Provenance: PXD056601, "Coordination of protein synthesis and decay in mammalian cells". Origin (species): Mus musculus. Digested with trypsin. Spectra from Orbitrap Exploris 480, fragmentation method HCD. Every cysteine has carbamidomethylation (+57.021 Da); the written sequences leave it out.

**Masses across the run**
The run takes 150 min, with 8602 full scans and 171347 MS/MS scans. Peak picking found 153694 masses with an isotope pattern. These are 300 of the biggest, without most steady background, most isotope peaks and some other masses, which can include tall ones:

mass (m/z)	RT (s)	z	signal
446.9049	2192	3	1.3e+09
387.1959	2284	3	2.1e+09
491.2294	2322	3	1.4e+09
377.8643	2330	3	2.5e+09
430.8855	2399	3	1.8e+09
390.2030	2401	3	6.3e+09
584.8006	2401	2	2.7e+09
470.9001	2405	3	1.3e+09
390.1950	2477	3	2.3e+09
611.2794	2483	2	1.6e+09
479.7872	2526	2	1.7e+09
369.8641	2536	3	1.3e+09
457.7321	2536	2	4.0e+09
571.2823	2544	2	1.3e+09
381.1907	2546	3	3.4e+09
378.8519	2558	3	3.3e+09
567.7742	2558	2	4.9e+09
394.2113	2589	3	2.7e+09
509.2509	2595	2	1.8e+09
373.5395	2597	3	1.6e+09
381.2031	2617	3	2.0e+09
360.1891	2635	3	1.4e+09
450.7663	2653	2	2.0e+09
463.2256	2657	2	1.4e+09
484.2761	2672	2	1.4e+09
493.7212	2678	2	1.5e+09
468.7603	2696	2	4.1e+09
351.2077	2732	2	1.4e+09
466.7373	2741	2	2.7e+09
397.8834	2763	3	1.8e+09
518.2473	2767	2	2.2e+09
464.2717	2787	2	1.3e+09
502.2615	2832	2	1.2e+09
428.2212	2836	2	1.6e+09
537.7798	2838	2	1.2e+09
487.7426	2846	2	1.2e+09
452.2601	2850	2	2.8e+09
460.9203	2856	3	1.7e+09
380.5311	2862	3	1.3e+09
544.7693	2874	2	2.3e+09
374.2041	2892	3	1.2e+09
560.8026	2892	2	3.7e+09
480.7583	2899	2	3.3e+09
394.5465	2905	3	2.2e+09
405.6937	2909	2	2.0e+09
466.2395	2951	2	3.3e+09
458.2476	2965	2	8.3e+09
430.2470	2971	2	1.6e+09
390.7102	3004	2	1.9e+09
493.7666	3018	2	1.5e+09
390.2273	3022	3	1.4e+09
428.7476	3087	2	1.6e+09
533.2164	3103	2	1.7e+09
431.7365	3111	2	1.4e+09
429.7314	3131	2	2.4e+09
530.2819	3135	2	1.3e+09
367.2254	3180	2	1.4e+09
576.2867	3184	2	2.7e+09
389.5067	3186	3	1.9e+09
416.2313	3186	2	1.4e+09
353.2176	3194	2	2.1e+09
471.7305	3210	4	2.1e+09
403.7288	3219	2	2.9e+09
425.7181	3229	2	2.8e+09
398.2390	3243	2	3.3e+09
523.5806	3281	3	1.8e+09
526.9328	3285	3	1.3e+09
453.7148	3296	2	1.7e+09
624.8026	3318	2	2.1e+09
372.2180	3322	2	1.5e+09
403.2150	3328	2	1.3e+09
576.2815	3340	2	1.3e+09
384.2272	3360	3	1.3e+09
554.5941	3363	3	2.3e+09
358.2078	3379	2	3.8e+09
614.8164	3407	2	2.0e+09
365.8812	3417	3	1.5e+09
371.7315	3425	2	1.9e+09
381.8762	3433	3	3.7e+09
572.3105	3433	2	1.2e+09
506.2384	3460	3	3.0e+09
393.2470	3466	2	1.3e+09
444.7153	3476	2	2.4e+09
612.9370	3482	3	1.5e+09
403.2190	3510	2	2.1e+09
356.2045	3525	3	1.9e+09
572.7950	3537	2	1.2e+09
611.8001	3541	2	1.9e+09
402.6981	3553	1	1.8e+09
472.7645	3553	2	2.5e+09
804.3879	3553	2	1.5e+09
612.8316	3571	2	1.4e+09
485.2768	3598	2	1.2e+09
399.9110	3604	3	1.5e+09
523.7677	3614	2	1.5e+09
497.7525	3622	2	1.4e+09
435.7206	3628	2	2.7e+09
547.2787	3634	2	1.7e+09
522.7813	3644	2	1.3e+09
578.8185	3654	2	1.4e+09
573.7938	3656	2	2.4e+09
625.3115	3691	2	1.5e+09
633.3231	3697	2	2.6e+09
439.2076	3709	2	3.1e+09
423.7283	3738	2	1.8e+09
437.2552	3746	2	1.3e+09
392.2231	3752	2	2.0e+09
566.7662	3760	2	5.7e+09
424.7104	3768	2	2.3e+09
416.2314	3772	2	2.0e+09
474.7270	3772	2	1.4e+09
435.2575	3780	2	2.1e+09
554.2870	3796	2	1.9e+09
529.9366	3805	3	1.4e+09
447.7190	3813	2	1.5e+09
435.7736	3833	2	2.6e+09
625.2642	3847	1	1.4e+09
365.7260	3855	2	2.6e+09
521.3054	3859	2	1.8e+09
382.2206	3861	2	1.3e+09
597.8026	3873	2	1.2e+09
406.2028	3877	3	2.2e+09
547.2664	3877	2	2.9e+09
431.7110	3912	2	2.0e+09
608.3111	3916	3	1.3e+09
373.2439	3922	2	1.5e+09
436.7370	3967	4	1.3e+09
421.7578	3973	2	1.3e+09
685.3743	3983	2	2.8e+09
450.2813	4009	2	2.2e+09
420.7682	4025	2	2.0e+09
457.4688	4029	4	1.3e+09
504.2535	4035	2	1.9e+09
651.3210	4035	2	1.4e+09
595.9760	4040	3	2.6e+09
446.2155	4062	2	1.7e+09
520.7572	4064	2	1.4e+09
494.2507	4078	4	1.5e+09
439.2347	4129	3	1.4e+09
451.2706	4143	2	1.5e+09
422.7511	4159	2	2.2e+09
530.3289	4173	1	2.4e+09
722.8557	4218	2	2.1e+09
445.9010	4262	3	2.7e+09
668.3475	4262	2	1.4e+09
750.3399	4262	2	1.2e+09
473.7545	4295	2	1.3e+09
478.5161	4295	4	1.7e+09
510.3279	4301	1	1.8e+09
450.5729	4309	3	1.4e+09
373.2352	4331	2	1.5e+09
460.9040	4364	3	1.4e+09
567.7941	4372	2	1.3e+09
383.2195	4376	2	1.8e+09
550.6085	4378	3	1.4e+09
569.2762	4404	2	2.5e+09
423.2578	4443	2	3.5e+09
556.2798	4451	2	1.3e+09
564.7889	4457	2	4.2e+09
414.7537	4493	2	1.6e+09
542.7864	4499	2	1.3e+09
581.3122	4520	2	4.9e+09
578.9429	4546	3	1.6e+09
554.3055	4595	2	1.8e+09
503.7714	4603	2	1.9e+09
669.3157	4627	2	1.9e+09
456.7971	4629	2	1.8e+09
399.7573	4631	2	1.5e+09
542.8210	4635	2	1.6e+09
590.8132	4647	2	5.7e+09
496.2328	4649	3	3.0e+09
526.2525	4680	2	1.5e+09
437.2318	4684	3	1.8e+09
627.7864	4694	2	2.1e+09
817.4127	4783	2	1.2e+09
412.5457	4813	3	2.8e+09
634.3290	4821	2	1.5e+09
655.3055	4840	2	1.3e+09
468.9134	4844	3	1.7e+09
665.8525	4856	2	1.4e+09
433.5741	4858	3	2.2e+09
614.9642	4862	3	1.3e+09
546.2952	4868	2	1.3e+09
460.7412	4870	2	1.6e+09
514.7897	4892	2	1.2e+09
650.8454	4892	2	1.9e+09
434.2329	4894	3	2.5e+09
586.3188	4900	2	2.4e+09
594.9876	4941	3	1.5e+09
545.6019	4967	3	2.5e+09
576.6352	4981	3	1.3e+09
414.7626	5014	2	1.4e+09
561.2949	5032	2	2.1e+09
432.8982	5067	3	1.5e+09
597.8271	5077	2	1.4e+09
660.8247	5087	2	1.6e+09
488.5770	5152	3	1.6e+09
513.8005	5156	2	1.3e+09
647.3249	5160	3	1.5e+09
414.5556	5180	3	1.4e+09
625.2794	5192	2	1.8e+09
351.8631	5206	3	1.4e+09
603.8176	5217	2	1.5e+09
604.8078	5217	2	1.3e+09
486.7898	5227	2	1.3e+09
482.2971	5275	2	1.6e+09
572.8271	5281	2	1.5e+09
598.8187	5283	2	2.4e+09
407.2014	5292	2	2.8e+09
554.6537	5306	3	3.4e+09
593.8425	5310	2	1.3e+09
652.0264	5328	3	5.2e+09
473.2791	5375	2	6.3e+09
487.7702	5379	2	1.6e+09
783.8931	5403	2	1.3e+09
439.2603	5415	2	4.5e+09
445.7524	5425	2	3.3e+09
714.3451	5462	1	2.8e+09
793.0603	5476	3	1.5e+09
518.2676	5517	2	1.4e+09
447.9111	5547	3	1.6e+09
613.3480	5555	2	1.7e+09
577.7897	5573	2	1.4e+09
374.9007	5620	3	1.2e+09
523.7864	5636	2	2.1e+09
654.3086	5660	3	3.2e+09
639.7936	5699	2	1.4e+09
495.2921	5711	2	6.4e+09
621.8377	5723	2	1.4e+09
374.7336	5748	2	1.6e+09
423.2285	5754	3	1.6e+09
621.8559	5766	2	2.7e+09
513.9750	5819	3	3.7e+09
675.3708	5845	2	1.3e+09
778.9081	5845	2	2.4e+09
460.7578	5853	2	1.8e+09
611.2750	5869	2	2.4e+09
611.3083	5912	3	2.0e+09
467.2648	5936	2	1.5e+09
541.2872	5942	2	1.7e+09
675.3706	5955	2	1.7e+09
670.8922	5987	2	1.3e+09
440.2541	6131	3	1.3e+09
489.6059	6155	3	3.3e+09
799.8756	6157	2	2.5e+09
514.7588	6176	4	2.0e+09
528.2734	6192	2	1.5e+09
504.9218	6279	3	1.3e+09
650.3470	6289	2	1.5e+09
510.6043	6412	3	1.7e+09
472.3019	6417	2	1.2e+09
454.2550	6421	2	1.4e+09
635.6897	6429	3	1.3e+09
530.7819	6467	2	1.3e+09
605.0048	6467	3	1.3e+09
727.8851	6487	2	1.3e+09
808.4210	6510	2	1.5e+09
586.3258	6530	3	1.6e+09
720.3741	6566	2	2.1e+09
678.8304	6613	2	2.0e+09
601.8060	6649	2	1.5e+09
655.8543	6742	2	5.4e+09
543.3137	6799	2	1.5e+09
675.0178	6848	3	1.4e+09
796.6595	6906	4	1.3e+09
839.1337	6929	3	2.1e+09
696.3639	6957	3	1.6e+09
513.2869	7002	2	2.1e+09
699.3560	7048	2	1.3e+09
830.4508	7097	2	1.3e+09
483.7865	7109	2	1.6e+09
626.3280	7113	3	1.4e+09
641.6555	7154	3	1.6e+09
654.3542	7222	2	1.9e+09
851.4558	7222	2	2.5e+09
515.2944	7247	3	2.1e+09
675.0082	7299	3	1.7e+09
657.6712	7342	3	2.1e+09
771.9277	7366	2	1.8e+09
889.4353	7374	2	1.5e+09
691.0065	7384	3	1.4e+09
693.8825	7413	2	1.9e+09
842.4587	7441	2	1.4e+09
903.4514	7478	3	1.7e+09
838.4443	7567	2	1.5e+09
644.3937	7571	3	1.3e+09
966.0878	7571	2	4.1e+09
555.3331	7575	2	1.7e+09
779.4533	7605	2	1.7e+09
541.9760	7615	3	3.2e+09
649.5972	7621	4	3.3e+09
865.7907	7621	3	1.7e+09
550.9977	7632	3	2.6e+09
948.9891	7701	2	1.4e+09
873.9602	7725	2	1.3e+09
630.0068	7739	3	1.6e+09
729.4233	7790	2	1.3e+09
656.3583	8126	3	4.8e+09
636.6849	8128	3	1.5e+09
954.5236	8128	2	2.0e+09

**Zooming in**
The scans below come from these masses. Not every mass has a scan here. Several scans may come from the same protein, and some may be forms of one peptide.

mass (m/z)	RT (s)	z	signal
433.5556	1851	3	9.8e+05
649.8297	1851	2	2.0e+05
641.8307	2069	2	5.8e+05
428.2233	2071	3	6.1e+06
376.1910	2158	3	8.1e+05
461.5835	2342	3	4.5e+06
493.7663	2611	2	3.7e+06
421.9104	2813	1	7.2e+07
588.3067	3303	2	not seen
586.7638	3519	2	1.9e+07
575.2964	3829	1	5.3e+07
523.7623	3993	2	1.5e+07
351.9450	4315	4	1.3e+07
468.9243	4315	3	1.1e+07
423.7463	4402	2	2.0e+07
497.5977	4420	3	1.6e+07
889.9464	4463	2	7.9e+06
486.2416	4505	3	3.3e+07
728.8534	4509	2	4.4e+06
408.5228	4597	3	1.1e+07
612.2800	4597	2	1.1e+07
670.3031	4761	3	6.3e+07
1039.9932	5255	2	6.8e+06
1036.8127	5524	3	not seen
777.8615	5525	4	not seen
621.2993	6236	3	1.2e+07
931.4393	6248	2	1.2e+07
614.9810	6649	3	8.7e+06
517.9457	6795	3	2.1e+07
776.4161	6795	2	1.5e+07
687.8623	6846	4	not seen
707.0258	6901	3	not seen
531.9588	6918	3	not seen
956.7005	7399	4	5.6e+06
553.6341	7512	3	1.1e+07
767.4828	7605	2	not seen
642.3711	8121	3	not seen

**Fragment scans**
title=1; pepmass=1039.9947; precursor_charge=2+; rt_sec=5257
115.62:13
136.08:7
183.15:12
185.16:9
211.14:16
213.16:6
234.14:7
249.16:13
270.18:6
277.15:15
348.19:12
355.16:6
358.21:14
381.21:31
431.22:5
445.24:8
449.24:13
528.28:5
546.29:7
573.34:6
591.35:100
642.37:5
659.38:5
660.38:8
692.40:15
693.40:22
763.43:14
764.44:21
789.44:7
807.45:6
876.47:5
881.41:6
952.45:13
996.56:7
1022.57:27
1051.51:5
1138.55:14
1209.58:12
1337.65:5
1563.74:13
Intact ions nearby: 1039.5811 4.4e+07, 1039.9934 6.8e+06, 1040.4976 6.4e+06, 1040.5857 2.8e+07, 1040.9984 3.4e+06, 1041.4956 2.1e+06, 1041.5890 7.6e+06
First choice: LVGMDPEQASVANQSDYVR
Certainty: very high, 99%
Peaks accounted for: y(7) at 881.41 | y(8) at 952.45 | y(9) at 1051.51 | y(10) at 1138.55 | y(11) at 1209.58 | y(12) at 1337.65 | y(14) at 1563.74 | b(2) at 213.16 | b(3) at 270.18 | a(2) at 185.16 | immonium Y at 136.08

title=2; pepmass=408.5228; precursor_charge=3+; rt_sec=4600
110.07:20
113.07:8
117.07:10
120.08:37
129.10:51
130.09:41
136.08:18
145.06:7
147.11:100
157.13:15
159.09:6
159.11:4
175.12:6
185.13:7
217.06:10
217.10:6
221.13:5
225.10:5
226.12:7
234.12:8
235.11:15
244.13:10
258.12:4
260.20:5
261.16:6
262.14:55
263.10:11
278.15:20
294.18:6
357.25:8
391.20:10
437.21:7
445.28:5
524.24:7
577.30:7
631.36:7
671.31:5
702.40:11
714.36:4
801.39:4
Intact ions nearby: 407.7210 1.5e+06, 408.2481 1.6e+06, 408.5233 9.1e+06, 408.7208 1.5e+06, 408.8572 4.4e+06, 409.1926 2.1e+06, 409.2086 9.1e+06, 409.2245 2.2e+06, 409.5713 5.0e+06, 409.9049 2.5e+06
First choice: SGMFSHALDMK
Certainty: very high, 99%
Peaks accounted for: y(1) at 147.11 | y(2) at 278.15 | y(5) at 577.30 | y(6) at 714.36 | y(7) at 801.39 | b(2) at 145.06 | y(1)-H2O at 129.10 | y(1)-NH3 at 130.09 | a(2) at 117.07 | AL-CO internal at 157.13 | AL internal at 185.13 | FS-H2O internal at 217.10 | SH internal at 225.10 | FS internal at 235.11 | HALD internal at 437.21 | immonium H at 110.07 | immonium F at 120.08

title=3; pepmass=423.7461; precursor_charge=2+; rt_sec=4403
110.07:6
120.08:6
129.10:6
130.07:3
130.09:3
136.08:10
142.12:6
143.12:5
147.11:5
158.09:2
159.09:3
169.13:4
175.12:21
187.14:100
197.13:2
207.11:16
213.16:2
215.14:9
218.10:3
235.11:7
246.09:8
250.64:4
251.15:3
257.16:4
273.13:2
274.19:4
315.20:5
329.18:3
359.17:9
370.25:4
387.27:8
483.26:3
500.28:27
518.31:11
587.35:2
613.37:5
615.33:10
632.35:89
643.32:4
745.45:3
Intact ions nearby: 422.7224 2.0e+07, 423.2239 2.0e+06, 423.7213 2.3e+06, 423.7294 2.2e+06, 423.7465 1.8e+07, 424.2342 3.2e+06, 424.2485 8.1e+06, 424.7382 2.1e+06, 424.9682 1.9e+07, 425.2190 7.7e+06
First choice: TINMLVR
Certainty: very high, 99%
Peaks accounted for: y(1) at 175.12 | y(2) at 274.19 | y(3) at 387.27 | y(4) at 518.31 | y(5) at 632.35 | y(6) at 745.45 | b(2) at 215.14 | b(3) at 329.18 | y(1)-NH3 at 158.09 | y(2)-NH3 at 257.16 | y(3)-NH3 at 370.25 | y(4)-NH3^2 at 251.15 | y(5)-NH3 at 615.33 | b(2)-H2O at 197.13 | a(2) at 187.14 | LV internal at 213.16 | NM-CO internal at 218.10 | NM internal at 246.09 | INM internal at 359.17

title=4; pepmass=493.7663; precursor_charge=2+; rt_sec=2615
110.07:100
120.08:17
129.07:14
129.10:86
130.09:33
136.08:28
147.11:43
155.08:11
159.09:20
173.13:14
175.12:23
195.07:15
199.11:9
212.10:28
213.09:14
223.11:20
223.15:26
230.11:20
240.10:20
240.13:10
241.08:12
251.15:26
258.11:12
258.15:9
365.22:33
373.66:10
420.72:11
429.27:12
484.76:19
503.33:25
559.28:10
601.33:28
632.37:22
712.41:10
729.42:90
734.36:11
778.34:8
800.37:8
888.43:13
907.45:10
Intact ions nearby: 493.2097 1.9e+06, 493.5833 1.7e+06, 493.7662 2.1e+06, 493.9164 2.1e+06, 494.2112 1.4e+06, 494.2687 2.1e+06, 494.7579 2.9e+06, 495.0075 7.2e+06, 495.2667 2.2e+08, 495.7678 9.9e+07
First choice: QEPESIRK
Certainty: very high, 99%
Peaks accounted for: y(1) at 147.11 | y(4) at 503.33 | y(5) at 632.37 | y(6) at 729.42 | y(6)^2 at 365.22 | b(2) at 258.11 | y(1)-H2O at 129.10 | y(1)-NH3 at 130.09 | b(2)-H2O at 240.10 | b(2)-NH3 at 241.08 | a(2) at 230.11 | parent-H2O^2 at 484.76

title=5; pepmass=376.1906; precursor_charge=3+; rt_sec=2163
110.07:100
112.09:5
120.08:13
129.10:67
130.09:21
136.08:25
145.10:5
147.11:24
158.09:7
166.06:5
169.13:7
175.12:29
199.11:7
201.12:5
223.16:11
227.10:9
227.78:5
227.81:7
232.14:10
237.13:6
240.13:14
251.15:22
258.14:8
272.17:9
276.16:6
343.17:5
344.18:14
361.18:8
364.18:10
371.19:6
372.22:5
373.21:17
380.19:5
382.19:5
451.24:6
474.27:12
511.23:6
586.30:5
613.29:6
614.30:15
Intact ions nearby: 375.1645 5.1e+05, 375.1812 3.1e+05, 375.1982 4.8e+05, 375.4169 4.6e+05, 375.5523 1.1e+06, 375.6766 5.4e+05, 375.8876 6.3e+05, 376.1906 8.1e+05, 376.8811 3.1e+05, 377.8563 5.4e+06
First choice: HLMEKDPEK
Certainty: very high, 99%
Peaks accounted for: y(1) at 147.11 | y(2) at 276.16 | y(3) at 373.21 | b(2) at 251.15 | b(3) at 382.19 | b(4) at 511.23 | y(1)-H2O at 129.10 | y(1)-NH3 at 130.09 | y(2)-H2O at 258.14 | b(3)-H2O at 364.18 | a(2) at 223.16 | PE-CO internal at 199.11 | PE internal at 227.10 | immonium H at 110.07

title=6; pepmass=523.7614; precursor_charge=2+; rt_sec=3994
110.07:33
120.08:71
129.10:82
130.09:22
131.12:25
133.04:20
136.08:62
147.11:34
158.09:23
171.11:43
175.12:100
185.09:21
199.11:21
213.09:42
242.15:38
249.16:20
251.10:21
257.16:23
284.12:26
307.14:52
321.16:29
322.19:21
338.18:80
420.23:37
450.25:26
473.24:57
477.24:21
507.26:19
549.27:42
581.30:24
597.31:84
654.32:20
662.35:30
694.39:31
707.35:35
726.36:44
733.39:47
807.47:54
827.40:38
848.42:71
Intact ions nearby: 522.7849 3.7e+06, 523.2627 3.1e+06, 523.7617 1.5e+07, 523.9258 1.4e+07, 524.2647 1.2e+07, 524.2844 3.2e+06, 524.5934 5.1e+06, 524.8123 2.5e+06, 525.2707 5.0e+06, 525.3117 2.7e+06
First choice: TPDAIELCK
Certainty: very high, 99%
Peaks accounted for: y(1) at 147.11 | y(2) at 307.14 | y(3) at 420.23 | y(4) at 549.27 | y(5) at 662.35 | y(6) at 733.39 | y(7) at 848.42 | y(8)^2 at 473.24 | b(2) at 199.11 | y(1)-H2O at 129.10 | y(1)-NH3 at 130.09 | a(2) at 171.11 | PDA internal at 284.12 | immonium C(cam) at 133.04

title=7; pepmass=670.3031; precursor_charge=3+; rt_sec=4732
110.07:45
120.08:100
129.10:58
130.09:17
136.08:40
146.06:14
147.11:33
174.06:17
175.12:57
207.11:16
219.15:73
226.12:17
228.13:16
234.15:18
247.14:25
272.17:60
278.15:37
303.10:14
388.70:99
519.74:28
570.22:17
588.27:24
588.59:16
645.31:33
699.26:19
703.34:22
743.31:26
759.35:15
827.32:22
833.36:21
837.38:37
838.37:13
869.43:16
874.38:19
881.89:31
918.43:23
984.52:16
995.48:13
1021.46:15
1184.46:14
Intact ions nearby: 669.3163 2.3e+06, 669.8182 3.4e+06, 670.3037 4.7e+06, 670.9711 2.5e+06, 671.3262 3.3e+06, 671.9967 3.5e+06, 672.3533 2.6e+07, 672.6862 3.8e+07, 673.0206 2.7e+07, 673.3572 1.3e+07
First choice: VFPPDEMEQVSNKDDMK
Certainty: high, 90%
Peaks accounted for: y(1) at 147.11 | y(2) at 278.15 | y(7) at 837.38 | y(14)^2 at 833.36 | y(15)^2 at 881.89 | b(2) at 247.14 | y(1)-H2O at 129.10 | y(1)-NH3 at 130.09 | y(10)-H2O^2 at 588.27 | a(2) at 219.15 | PPDEM internal at 570.22 | PPDEME internal at 699.26 | immonium F at 120.08

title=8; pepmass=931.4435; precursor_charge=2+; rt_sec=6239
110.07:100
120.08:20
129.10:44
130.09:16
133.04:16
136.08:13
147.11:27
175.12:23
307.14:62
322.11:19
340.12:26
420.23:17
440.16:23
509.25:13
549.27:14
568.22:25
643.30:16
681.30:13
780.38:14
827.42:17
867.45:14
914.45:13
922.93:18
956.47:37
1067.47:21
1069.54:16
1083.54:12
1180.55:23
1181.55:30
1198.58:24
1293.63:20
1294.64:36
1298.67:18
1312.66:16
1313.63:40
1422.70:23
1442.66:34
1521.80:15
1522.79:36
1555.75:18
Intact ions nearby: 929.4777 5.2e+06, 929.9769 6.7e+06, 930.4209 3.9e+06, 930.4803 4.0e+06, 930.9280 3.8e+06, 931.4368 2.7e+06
First choice: LRDEELAELEDELCK
Certainty: very high, 99%
Peaks accounted for: y(1) at 147.11 | y(2) at 307.14 | y(3) at 420.23 | y(4) at 549.27 | b(5) at 643.30 | b(7) at 827.42 | b(8) at 956.47 | b(9) at 1069.54 | b(10) at 1198.58 | b(11) at 1313.63 | b(12) at 1442.66 | b(13) at 1555.75 | y(1)-H2O at 129.10 | y(1)-NH3 at 130.09 | parent-NH3^2 at 922.93 | immonium C(cam) at 133.04

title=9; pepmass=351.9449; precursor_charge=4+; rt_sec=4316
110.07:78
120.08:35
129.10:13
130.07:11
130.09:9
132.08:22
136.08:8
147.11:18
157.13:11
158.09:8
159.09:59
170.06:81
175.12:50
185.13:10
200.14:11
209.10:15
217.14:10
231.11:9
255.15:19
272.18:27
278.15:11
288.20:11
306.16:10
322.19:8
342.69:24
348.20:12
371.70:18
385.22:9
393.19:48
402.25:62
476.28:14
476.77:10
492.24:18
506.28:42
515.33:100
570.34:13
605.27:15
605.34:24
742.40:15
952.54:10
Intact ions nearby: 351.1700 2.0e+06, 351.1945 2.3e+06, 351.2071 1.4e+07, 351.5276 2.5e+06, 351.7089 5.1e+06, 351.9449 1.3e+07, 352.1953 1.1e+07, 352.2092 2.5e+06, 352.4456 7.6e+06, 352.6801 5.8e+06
First choice: MLAHPLHVISMR
Certainty: very high, 99%
Peaks accounted for: y(1) at 175.12 | y(2) at 306.16 | y(3) at 393.19 | y(4) at 506.28 | y(5) at 605.34 | y(6) at 742.40 | y(6)^2 at 371.70 | y(8) at 952.54 | y(8)^2 at 476.77 | y(1)-NH3 at 158.09 | a(2) at 217.14 | LAH internal at 322.19 | HPL internal at 348.20 | immonium H at 110.07

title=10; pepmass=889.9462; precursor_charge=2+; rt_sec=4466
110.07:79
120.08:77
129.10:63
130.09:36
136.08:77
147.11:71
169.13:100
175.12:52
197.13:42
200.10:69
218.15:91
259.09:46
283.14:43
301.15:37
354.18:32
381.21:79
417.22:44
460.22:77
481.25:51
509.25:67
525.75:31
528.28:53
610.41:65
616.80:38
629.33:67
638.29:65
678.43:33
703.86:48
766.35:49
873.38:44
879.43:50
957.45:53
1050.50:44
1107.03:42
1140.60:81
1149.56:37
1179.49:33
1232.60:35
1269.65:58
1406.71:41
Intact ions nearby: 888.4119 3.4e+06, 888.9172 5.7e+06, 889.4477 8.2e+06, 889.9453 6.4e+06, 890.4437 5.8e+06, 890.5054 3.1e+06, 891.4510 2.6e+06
First choice: AQTAHEGALNGVTFYAK isolated at M+1
Certainty: very high, 99%
Peaks accounted for: y(1) at 147.11 | y(2) at 218.15 | y(3) at 381.21 | y(4) at 528.28 | y(5) at 629.33 | y(11) at 1140.60 | y(12) at 1269.65 | y(13) at 1406.71 | y(13)^2 at 703.86 | b(2) at 200.10 | b(3) at 301.15 | b(5) at 509.25 | b(6) at 638.29 | b(8) at 766.35 | b(9) at 879.43 | b(11) at 1050.50 | b(11)^2 at 525.75 | b(12) at 1149.56 | y(1)-H2O at 129.10 | y(1)-NH3 at 130.09 | b(3)-H2O at 283.14 | b(4)-H2O at 354.18 | b(13)-H2O at 1232.60 | b(13)-H2O^2 at 616.80 | a(5) at 481.25 | immonium H at 110.07 | immonium F at 120.08 | immonium Y at 136.08

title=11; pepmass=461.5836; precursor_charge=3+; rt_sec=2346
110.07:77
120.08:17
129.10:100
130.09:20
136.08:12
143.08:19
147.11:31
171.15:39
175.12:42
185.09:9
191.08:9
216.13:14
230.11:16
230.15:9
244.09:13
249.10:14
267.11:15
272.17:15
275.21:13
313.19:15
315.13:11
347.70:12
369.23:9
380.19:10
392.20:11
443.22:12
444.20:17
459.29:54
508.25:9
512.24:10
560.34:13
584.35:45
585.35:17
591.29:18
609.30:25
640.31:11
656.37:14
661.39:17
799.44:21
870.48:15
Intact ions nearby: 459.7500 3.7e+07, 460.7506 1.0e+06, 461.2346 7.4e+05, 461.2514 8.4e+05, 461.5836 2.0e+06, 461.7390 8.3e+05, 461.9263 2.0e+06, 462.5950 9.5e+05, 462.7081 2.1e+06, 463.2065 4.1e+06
First choice: no peptide assigned
Seems to contain ions of: IEHQTITTPSKK [z=3] - y(1) at 147.11 | y(2) at 275.21 | b(3) at 380.19 | y(4) at 459.29 | b(4) at 508.25 | y(5) at 560.34 | b(5) at 609.30 | y(6) at 661.39

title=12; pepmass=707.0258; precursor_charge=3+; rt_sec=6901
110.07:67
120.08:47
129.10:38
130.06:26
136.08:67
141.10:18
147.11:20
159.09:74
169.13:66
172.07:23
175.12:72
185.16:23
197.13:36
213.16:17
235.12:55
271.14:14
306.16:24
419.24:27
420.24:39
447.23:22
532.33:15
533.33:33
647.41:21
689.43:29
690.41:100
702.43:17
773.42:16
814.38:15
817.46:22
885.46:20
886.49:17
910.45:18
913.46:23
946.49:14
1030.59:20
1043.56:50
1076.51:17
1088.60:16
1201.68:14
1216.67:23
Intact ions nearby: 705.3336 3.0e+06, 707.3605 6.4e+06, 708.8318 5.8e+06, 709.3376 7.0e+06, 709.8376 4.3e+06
First choice: IWEDRNVYPEDMIVALR
Certainty: very high, 99%
Peaks accounted for: y(1) at 175.12 | y(6) at 702.43 | y(7) at 817.46 | y(8) at 946.49 | y(9) at 1043.56 | y(15)^2 at 910.45 | b(6) at 814.38 | b(7) at 913.46 | b(8) at 1076.51 | a(7) at 885.46 | immonium Y at 136.08 | immonium W at 159.09

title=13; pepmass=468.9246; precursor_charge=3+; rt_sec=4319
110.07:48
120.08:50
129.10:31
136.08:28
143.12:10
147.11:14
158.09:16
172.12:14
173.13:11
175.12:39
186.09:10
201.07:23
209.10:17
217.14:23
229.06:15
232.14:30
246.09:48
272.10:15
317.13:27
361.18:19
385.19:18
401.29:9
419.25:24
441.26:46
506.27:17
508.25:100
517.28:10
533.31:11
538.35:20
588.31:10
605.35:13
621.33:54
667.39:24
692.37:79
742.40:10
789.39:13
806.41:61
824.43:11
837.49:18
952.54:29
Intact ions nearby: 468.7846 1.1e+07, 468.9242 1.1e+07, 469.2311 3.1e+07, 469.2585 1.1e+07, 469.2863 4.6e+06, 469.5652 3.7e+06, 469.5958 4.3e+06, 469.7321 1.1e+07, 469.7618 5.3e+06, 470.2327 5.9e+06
Same neutral mass as scan 9, at another charge and at about the same time. Shared peaks include that scan's y(1), y(4), y(5), y(6) and y(8).
First choice: MLAHPLHVISMR
Certainty: high, 90%
Peaks accounted for: y(1) at 175.12 | y(4) at 506.27 | y(5) at 605.35 | y(6) at 742.40 | y(8) at 952.54 | y(1)-NH3 at 158.09 | a(2) at 217.14 | immonium H at 110.07
Probable co-eluting peptide: MNALFEGR [z=2] - y(2) at 232.14 | b(2) at 246.09 | b(3) at 317.13 | y(3) at 361.18 | y(4) at 508.25 | y(5) at 621.33 | y(6) at 692.37 | y(7) at 806.41

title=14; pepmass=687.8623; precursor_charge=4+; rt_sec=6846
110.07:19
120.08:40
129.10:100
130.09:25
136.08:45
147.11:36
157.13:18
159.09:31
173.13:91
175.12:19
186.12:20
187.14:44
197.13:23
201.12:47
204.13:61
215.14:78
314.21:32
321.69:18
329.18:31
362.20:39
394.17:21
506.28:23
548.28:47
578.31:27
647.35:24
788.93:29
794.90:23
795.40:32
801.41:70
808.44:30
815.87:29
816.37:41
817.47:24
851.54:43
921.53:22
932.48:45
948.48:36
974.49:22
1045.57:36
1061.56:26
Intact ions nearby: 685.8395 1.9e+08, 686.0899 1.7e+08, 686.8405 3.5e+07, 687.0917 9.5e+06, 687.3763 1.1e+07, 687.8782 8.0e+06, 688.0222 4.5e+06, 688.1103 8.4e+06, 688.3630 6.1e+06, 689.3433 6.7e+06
First choice: ELLTAGSEGSGGIWDQLLISSKPHPR
Certainty: low, 60%
Peaks accounted for: y(1) at 175.12 | y(4) at 506.28 | y(7) at 808.44 | y(8) at 921.53 | y(13)^2 at 788.93 | b(8) at 801.41 | a(2) at 215.14 | LIS internal at 314.21 | immonium H at 110.07 | immonium W at 159.09

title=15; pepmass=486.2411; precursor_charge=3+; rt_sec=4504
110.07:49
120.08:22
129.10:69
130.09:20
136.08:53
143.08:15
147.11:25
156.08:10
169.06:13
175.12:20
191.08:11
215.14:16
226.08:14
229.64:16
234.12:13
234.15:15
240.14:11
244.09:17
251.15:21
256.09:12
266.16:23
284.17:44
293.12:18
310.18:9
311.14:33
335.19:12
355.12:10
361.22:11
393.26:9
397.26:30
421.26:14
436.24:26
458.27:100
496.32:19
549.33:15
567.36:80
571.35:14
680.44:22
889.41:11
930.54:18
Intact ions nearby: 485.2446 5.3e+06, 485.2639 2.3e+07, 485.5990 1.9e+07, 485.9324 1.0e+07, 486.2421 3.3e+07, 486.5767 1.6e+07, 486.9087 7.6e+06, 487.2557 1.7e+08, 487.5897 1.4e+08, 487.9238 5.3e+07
First choice: EGSMENEIAVLHK
Certainty: very high, 99%
Peaks accounted for: y(1) at 147.11 | y(2) at 284.17 | y(3) at 397.26 | y(4) at 496.32 | y(5) at 567.36 | y(6) at 680.44 | y(1)-H2O at 129.10 | y(1)-NH3 at 130.09 | y(2)-H2O at 266.16 | b(2)-H2O at 169.06 | b(3)-H2O at 256.09 | AVLH internal at 421.26 | immonium H at 110.07

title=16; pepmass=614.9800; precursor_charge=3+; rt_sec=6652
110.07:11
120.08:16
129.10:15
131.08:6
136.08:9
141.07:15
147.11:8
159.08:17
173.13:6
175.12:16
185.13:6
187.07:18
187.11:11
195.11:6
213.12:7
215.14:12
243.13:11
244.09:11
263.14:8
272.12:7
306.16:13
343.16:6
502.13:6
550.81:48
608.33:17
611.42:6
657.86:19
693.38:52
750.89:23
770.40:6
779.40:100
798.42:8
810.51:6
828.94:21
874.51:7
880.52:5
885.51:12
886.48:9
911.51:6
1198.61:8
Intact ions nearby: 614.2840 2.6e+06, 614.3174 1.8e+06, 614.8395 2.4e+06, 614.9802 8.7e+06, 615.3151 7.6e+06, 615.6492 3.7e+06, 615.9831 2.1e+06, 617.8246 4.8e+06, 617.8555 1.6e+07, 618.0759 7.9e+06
First choice: ADVGDAVDTALEQLNRR
Certainty: very high, 99%
Peaks accounted for: y(1) at 175.12 | y(9)^2 at 550.81 | y(10)^2 at 608.33 | y(11)^2 at 657.86 | y(12)^2 at 693.38 | y(13)^2 at 750.89 | y(14)^2 at 779.40 | y(15)^2 at 828.94 | b(2) at 187.07 | b(4) at 343.16 | y(6)-NH3 at 798.42 | y(7)-NH3 at 911.51 | y(10)-NH3 at 1198.61 | y(14)-H2O^2 at 770.40 | a(2) at 159.08 | AL internal at 185.13 | LE-CO internal at 215.14 | LE internal at 243.13 | GDA internal at 244.09 | DVG internal at 272.12

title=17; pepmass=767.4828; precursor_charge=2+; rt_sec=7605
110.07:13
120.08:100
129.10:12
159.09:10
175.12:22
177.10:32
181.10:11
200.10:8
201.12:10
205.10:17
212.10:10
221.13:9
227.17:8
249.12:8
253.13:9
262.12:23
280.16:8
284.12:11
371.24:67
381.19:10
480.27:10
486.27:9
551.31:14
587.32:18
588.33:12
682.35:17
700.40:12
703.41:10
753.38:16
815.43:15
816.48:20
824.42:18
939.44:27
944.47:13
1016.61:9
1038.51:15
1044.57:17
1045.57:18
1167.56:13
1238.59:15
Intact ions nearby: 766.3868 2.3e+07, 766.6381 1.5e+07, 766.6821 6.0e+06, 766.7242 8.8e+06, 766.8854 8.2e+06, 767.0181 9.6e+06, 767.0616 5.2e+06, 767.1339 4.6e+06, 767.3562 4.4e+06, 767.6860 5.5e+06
First choice: none found

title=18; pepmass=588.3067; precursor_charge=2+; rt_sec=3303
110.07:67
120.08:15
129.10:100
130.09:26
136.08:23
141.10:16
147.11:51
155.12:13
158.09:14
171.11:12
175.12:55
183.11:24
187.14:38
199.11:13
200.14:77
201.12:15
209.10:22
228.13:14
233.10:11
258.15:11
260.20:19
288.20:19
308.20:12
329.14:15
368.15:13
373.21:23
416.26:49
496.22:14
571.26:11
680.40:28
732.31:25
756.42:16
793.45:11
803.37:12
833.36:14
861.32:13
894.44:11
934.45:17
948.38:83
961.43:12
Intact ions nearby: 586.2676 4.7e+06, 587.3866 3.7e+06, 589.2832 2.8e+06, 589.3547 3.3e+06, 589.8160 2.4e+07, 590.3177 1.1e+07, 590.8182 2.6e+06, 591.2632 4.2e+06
First choice: TPDAIELCKK isolated at M+1
Certainty: very low, 25%
Other candidates: GLGTDDNTLIR isolated at M+1 (very low, 10%)
Different peptides fit this precursor.
Fragments explained for the first candidate: y(1) at 147.11 | b(2) at 199.11 | y(1)-H2O at 129.10 | y(1)-NH3 at 130.09 | a(2) at 171.11

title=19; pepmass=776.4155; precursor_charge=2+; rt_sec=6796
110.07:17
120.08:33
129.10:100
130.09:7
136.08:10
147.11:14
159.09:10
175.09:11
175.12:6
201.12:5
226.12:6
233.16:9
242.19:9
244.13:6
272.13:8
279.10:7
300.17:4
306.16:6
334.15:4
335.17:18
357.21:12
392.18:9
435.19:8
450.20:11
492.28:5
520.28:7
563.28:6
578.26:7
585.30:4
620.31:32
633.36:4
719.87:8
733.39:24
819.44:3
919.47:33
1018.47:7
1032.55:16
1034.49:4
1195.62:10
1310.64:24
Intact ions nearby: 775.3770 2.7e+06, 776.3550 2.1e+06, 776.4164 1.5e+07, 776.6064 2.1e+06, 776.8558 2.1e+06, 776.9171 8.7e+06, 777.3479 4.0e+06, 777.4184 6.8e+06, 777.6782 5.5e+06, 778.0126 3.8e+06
First choice: IKDYLWLGLDGMK
Certainty: very high, 99%
Peaks accounted for: y(1) at 147.11 | y(3) at 335.17 | y(4) at 450.20 | y(5) at 563.28 | y(6) at 620.31 | y(7) at 733.39 | y(8) at 919.47 | y(9) at 1032.55 | y(10) at 1195.62 | y(11) at 1310.64 | y(12)^2 at 719.87 | b(2) at 242.19 | b(3) at 357.21 | b(4) at 520.28 | b(5) at 633.36 | b(6) at 819.44 | y(1)-H2O at 129.10 | y(1)-NH3 at 130.09 | a(4) at 492.28 | KD internal at 244.13 | DY internal at 279.10 | LW internal at 300.17 | DYL internal at 392.18 | immonium Y at 136.08 | immonium W at 159.09

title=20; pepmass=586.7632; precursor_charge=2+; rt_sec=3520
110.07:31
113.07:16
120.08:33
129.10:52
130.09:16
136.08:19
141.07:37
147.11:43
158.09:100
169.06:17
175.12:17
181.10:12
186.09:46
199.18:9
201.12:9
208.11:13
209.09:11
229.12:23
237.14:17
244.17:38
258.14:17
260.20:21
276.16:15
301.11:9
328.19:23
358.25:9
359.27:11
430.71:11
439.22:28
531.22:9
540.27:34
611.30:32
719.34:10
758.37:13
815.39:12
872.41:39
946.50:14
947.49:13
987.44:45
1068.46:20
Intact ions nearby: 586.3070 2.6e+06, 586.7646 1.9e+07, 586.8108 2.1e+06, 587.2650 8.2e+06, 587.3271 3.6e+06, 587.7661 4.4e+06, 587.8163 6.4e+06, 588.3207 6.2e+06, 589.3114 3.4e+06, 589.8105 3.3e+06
First choice: NADGGFATYEK
Certainty: very high, 99%
Peaks accounted for: y(1) at 147.11 | y(2) at 276.16 | y(3) at 439.22 | y(4) at 540.27 | y(5) at 611.30 | y(6) at 758.37 | y(7) at 815.39 | y(8) at 872.41 | y(9) at 987.44 | b(2) at 186.09 | b(3) at 301.11 | y(1)-H2O at 129.10 | y(1)-NH3 at 130.09 | y(2)-H2O at 258.14 | b(2)-NH3 at 169.06 | a(2) at 158.09 | immonium F at 120.08 | immonium Y at 136.08

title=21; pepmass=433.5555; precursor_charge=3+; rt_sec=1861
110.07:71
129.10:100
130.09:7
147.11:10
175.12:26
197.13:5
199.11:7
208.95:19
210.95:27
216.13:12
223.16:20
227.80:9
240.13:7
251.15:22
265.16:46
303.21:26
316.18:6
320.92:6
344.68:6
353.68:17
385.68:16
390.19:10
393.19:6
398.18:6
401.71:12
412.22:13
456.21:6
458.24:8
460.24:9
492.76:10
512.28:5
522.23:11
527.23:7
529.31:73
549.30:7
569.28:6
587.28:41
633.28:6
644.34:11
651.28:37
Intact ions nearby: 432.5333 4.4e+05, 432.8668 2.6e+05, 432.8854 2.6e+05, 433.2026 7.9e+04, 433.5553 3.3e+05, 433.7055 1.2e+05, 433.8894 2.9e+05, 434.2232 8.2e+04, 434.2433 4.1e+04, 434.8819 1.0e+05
First choice: HLM(ox)EKDPEKR
Certainty: very high, 99%
Peaks accounted for: y(1) at 175.12 | y(2) at 303.21 | y(4) at 529.31 | y(4)^2 at 265.16 | y(5) at 644.34 | b(2) at 251.15 | b(3) at 398.18 | b(4) at 527.23 | b(6)^2 at 385.68 | y(4)-NH3 at 512.28 | a(2) at 223.16 | parent-CH4SO^3 at 412.22 | immonium H at 110.07

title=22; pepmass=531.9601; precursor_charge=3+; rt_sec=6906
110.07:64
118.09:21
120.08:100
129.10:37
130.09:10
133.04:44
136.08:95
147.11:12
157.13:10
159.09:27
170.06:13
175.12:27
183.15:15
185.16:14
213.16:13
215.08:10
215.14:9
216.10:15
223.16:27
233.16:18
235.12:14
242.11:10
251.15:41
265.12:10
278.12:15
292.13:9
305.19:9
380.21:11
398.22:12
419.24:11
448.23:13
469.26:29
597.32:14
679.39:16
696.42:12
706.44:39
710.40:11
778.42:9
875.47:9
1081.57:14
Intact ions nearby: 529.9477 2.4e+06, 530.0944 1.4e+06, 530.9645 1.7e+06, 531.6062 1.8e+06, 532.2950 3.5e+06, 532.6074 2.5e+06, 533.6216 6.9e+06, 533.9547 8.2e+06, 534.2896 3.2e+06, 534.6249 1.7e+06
First choice: SQALIEELLMYKR
Certainty: high, 90%
Peaks accounted for: y(1) at 175.12 | y(4) at 597.32 | y(5) at 710.40 | y(8) at 1081.57 | b(2) at 216.10 | immonium Y at 136.08

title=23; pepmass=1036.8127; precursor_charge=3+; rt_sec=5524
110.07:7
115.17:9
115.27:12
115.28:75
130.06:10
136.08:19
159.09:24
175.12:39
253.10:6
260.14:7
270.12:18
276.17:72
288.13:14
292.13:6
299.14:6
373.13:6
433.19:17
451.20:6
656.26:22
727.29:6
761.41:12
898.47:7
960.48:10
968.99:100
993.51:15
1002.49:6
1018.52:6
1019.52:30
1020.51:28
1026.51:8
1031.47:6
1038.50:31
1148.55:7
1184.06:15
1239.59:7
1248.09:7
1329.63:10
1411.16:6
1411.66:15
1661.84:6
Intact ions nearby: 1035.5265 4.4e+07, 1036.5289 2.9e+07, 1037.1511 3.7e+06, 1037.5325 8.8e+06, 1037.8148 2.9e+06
First choice: WTYYQAEDDPGREQTGLEAHSLGLDTR
Certainty: high, 90%
Peaks accounted for: y(1) at 175.12 | y(2) at 276.17 | y(7) at 761.41 | y(8) at 898.47 | y(18)^2 at 968.99 | y(19)^2 at 1026.51 | y(21)^2 at 1148.55 | y(22)^2 at 1184.06 | y(23)^2 at 1248.09 | y(24)^2 at 1329.63 | y(25)^2 at 1411.16 | b(2) at 288.13 | b(3) at 451.20 | y(18)-NH3^2 at 960.48 | y(23)-NH3^2 at 1239.59 | b(2)-H2O at 270.12 | b(3)-H2O at 433.19 | a(2) at 260.14 | YQ internal at 292.13 | immonium H at 110.07 | immonium Y at 136.08 | immonium W at 159.09 | y(25)^2 iso1 at 1411.66

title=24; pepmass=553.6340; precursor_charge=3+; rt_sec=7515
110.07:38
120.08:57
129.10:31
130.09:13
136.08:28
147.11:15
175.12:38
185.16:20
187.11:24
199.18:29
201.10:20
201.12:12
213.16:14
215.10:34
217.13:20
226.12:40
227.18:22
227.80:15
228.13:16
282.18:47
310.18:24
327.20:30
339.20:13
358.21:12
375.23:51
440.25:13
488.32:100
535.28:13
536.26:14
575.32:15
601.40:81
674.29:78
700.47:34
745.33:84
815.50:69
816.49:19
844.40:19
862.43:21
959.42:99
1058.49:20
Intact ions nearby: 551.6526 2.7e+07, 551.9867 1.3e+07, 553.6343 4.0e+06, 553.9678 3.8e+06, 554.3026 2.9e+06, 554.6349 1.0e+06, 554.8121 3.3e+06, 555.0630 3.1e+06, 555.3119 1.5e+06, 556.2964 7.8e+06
First choice: ERLCDAVDVLLSLR
Certainty: very high, 99%
Peaks accounted for: y(1) at 175.12 | y(3) at 375.23 | y(4) at 488.32 | y(5) at 601.40 | y(6) at 700.47 | y(7) at 815.50 | b(5) at 674.29 | b(6) at 745.33 | b(7) at 844.40 | b(8) at 959.42 | b(9) at 1058.49 | y(3)-NH3 at 358.21 | VL-CO internal at 185.16 | VD-CO internal at 187.11 | LL-CO internal at 199.18 | LS internal at 201.12 | VL internal at 213.16 | VD internal at 215.10 | LL internal at 227.18

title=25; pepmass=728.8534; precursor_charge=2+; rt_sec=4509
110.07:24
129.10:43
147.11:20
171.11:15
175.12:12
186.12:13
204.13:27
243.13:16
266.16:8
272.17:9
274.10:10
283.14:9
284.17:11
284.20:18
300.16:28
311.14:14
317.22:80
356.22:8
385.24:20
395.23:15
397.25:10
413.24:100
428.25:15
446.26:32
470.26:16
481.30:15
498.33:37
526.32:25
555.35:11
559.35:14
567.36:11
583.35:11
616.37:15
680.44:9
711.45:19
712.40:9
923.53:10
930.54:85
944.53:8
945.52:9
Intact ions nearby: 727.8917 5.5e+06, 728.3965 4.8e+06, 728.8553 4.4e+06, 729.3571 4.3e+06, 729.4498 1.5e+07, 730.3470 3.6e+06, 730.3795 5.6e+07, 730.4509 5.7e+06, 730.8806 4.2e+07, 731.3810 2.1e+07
Same neutral mass as scan 15, in a different charge state and at about the same time. Recurring here: scan 15's y(1), y(2), y(3), y(5) and y(6).
First choice: EGSMENEIAVLHK
Certainty: high, 90%
Peaks accounted for: y(1) at 147.11 | y(2) at 284.17 | y(3) at 397.25 | y(5) at 567.36 | y(6) at 680.44 | y(8) at 923.53 | b(3) at 274.10 | y(1)-H2O at 129.10 | y(2)-H2O at 266.16 | immonium H at 110.07

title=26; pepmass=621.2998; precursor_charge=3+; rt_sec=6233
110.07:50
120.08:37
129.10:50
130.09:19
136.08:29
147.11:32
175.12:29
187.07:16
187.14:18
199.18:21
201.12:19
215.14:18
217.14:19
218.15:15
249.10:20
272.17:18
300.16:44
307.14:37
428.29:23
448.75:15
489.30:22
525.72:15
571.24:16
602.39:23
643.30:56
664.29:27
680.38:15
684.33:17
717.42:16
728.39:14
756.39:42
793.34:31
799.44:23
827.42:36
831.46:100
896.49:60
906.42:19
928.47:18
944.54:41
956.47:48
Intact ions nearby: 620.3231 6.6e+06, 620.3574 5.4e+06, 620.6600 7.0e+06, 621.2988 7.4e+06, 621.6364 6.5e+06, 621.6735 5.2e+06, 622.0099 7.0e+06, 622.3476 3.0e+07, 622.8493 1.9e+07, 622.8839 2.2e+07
Same neutral mass as scan 8, in a different charge state and at about the same time. Shared peaks include that scan's b(5), b(7), b(8), y(1) and y(2).
First choice: LRDEELAELEDELCK
Certainty: very high, 99%
Peaks accounted for: y(1) at 147.11 | y(2) at 307.14 | y(5) at 664.29 | y(6) at 793.34 | y(7) at 906.42 | b(5) at 643.30 | b(6) at 756.39 | b(7) at 827.42 | b(8) at 956.47 | y(1)-H2O at 129.10 | y(1)-NH3 at 130.09 | a(6) at 728.39 | a(8) at 928.47

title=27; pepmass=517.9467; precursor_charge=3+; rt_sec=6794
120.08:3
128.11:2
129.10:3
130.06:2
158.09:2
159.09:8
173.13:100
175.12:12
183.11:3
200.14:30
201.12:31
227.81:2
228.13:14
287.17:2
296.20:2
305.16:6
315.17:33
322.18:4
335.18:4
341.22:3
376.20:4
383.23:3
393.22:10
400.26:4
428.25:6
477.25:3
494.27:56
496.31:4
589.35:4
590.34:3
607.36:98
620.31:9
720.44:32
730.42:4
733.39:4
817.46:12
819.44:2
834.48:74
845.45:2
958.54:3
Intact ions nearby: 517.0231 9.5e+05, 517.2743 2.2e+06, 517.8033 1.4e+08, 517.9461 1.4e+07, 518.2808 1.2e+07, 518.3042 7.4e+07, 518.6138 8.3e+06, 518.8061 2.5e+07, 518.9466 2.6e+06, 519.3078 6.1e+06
The same neutral mass as scan 19, at another charge and at about the same time. Shared peaks include scan 19's b(6), y(3), y(6) and y(7).
First choice: IKDYLWLGLDGMK
Certainty: high, 90%
Peaks accounted for: y(3) at 335.18 | y(6) at 620.31 | y(7) at 733.39 | b(6) at 819.44 | y(1)-H2O at 129.10 | immonium W at 159.09
Probable co-eluting peptide: SLNILTAFR [z=2] - y(1) at 175.12 | b(2) at 201.12 | b(3) at 315.17 | y(2) at 322.18 | y(3) at 393.22 | b(4) at 428.25 | y(4) at 494.27 | y(5) at 607.36 | y(6) at 720.44 | y(7) at 834.48

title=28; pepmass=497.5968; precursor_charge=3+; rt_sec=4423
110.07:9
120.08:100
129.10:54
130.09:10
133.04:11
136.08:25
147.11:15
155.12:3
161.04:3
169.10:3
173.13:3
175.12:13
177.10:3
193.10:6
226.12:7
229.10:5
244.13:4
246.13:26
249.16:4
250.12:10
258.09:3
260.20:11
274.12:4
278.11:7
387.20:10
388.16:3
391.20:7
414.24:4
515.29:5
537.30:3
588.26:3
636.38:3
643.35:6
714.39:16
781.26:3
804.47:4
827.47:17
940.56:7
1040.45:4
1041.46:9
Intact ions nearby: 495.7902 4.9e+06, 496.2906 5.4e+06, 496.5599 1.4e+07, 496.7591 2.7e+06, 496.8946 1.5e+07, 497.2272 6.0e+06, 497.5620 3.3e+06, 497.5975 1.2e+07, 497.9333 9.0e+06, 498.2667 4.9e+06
First choice: CLNYILAQKPDR
Certainty: very high, 99%
Peaks accounted for: y(1) at 175.12 | y(3) at 387.20 | y(4) at 515.29 | y(5) at 643.35 | y(6) at 714.39 | y(7) at 827.47 | y(7)^2 at 414.24 | y(8) at 940.56 | b(2) at 274.12 | a(1) at 133.04 | a(2) at 246.13 | LNY internal at 391.20 | immonium Y at 136.08

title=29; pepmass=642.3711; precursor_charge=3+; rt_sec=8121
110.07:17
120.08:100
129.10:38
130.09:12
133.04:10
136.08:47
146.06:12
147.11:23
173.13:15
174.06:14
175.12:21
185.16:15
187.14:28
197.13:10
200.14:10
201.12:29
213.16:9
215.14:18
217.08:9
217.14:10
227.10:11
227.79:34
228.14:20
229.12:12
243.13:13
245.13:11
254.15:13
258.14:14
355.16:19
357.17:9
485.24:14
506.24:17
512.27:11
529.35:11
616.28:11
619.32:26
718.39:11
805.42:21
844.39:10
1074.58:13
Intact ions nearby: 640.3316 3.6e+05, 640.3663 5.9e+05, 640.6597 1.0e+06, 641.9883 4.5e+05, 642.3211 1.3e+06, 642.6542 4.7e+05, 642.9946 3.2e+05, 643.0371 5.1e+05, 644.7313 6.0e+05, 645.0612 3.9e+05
First choice: INIEVQLASELAIAAIEK
Certainty: low, 60%
Peaks accounted for: y(1) at 147.11 | b(2) at 228.14 | y(1)-H2O at 129.10 | y(1)-NH3 at 130.09 | y(2)-H2O at 258.14 | a(2) at 200.14

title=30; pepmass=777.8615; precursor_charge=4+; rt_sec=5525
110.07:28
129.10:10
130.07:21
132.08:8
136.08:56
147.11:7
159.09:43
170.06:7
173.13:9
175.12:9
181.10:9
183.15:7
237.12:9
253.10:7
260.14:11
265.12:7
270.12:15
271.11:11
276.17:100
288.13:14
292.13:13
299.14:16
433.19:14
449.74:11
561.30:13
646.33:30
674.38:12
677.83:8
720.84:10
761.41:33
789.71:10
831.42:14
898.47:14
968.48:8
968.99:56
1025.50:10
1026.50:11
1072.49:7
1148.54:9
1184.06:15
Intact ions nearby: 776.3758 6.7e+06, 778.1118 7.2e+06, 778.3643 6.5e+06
The same neutral mass as scan 23, in a different charge state and at about the same time. Recurring here: that scan's y(1), y(2), y(7), y(8), y(18)^2, y(19)^2, y(21)^2 and y(22)^2.
First choice: WTYYQAEDDPGREQTGLEAHSLGLDTR
Certainty: high, 90%
Peaks accounted for: y(1) at 175.12 | y(2) at 276.17 | y(5) at 561.30 | y(6) at 674.38 | y(7) at 761.41 | y(8) at 898.47 | y(8)^2 at 449.74 | y(18)^2 at 968.99 | y(18)^3 at 646.33 | y(19)^2 at 1026.50 | y(21)^2 at 1148.54 | y(22)^2 at 1184.06 | y(22)^3 at 789.71 | b(2) at 288.13 | b(2)-H2O at 270.12 | b(3)-H2O at 433.19 | a(2) at 260.14 | TY-CO internal at 237.12 | TY internal at 265.12 | YQ internal at 292.13 | immonium H at 110.07 | immonium Y at 136.08 | immonium W at 159.09

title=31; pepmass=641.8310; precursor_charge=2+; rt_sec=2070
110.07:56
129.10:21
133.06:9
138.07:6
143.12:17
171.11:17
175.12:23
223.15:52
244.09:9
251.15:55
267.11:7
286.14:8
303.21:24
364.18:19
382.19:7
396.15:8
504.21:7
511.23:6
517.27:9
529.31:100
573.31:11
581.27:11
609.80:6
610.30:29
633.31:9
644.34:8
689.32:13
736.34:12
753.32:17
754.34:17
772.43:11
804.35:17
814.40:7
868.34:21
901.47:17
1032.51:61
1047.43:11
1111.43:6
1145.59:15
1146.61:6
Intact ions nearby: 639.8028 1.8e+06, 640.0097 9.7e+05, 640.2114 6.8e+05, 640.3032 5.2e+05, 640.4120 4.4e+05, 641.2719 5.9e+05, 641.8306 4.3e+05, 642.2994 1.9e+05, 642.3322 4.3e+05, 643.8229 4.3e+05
Compared with scan 21, this peptide measures about 16.00 Da lighter. Recurring here: scan 21's b(2), y(1), y(2), y(4) and y(5). Moved by the same mass: scan 21's b(3) to 382.19, b(4) to 511.23.
First choice: HLMEKDPEKR
Certainty: very high, 99%
Peaks accounted for: y(1) at 175.12 | y(2) at 303.21 | y(4) at 529.31 | y(5) at 644.34 | y(6) at 772.43 | y(7) at 901.47 | y(8) at 1032.51 | y(9) at 1145.59 | y(9)^2 at 573.31 | b(2) at 251.15 | b(3) at 382.19 | b(4) at 511.23 | b(3)-H2O at 364.18 | b(6)-H2O at 736.34 | a(2) at 223.15 | MEKD internal at 504.21 | immonium H at 110.07
Probable co-eluting peptide: VADQDGDSM(ox)ATR [z=2] - b(2) at 171.11 | b(3) at 286.14 | y(5) at 581.27 | y(7) at 753.32 | y(8) at 868.34 | y(10) at 1111.43

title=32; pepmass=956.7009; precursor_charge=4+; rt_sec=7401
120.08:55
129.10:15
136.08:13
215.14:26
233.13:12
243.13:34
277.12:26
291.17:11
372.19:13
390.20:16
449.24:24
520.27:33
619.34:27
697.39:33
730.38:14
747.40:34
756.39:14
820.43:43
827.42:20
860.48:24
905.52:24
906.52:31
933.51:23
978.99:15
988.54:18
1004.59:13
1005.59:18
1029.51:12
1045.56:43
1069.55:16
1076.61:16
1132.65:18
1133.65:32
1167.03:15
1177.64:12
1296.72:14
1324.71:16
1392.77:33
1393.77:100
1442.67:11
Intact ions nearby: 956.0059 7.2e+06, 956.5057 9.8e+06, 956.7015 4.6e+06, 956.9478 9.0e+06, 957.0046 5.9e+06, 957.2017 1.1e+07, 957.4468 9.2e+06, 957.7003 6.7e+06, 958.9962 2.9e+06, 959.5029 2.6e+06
Compared with scan 8, this peptide measures about 1961.90 Da heavier. The peaks in common include scan 8's b(7), b(9) and b(12).
First choice: LRDEELAELEDELCKLTCDCTGQGGAIQVASAGSK
Certainty: high, 90%
Peaks accounted for: y(3) at 291.17 | y(5) at 449.24 | y(6) at 520.27 | y(7) at 619.34 | y(8) at 747.40 | y(9) at 860.48 | y(11) at 988.54 | y(12) at 1045.56 | b(6) at 756.39 | b(7) at 827.42 | b(9) at 1069.55 | b(12) at 1442.67 | b(16)^2 at 978.99 | b(17)^2 at 1029.51 | b(19)^2 at 1167.03 | y(1)-H2O at 129.10 | y(8)-NH3 at 730.38
Probable co-eluting peptide: ELFEPYGAVYQINVLR [z=2] - b(2) at 243.13 | b(3) at 390.20 | y(7) at 905.52 | y(8) at 1004.59 | y(10) at 1132.65

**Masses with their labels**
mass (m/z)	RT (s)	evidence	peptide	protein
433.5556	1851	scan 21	HLM(ox)EKDPEKR	Camk1
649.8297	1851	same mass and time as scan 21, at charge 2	HLM(ox)EKDPEKR	Camk1
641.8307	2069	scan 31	HLMEKDPEKR	Camk1
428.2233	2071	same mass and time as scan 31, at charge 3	HLMEKDPEKR	Camk1
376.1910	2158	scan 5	HLMEKDPEK	Camk1
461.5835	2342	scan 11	unassigned	-
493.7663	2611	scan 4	QEPESIRK	Cltb
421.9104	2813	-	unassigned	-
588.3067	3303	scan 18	TPDAIELCKK isolated at M+1 (only a guess)	Slc33a1, if the peptide is right
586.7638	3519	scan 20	NADGGFATYEK	Lss
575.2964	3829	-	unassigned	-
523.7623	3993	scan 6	TPDAIELCK	Slc33a1
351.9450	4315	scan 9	MLAHPLHVISMR	Mtch1
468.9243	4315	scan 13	MLAHPLHVISMR	Mtch1
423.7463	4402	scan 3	TINMLVR	Lss
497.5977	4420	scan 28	CLNYILAQKPDR	Tradd
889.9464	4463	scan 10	AQTAHEGALNGVTFYAK isolated at M+1	Lss
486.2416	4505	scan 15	EGSMENEIAVLHK	Camk1
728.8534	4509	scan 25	EGSMENEIAVLHK	Camk1
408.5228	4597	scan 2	SGMFSHALDMK	Slc33a1
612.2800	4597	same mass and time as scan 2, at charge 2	SGMFSHALDMK	Slc33a1
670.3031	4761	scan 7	VFPPDEMEQVSNKDDMK	Mtch1
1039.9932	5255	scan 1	LVGMDPEQASVANQSDYVR	Zdhhc20
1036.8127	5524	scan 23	WTYYQAEDDPGREQTGLEAHSLGLDTR	Lss
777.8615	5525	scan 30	WTYYQAEDDPGREQTGLEAHSLGLDTR	Lss
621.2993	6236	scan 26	LRDEELAELEDELCK	Tradd
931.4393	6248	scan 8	LRDEELAELEDELCK	Tradd
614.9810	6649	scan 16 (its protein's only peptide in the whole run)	ADVGDAVDTALEQLNRR	Hexosyltransferase (Q80TE1) (rests on one peptide)
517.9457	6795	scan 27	IKDYLWLGLDGMK	Lss
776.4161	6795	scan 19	IKDYLWLGLDGMK	Lss
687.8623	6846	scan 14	ELLTAGSEGSGGIWDQLLISSKPHPR (uncertain)	Nopchap1, if the peptide is right
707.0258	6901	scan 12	IWEDRNVYPEDMIVALR	Rprd2
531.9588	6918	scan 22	SQALIEELLMYKR	Rprd2
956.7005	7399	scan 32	LRDEELAELEDELCKLTCDCTGQGGAIQVASAGSK	Tradd
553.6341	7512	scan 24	ERLCDAVDVLLSLR	Lss
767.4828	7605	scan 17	unassigned	-
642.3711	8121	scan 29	INIEVQLASELAIAAIEK (uncertain)	Mrpl15, if the peptide is right

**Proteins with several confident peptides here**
- Scans 2 and 6: 2 peptides of Acetyl-coenzyme A transporter 1 (Slc33a1, Q99J27). These scans cover residues 16-26 and 490-498 of its 550 residues. Scan 18 may belong here too.
- Scans 3, 10, 19, 20, 23, 24, 27 and 30: 6 peptides of Lanosterol synthase (Lss, Q8BLN5). These scans cover residues 36-62, 71-87, 342-348, 366-378 and 482-506 of its 733 residues.
- Scans 5, 15, 21, 25 and 31: 3 peptides of Calcium/calmodulin-dependent protein kinase type 1 (Camk1, Q91YS8). These scans cover residues 60-72 and 255-264 of its 374 residues.
- Scans 7, 9 and 13: 2 peptides of Mitochondrial carrier homolog 1 (Mtch1, Q791T5). These scans cover residues 172-188 and 210-221 of its 389 residues.
- Scans 8, 26, 28 and 32: 3 peptides of Tumor necrosis factor receptor type 1-associated DEATH domain protein (Tradd, Q3U0V2). These scans cover residues 135-181 of its 310 residues.
- Scans 12 and 22: 2 peptides of Regulation of nuclear pre-mRNA domain-containing protein 2 (Rprd2, Q6NXI6). These scans cover residues 126-142 and 208-220 of its 1469 residues.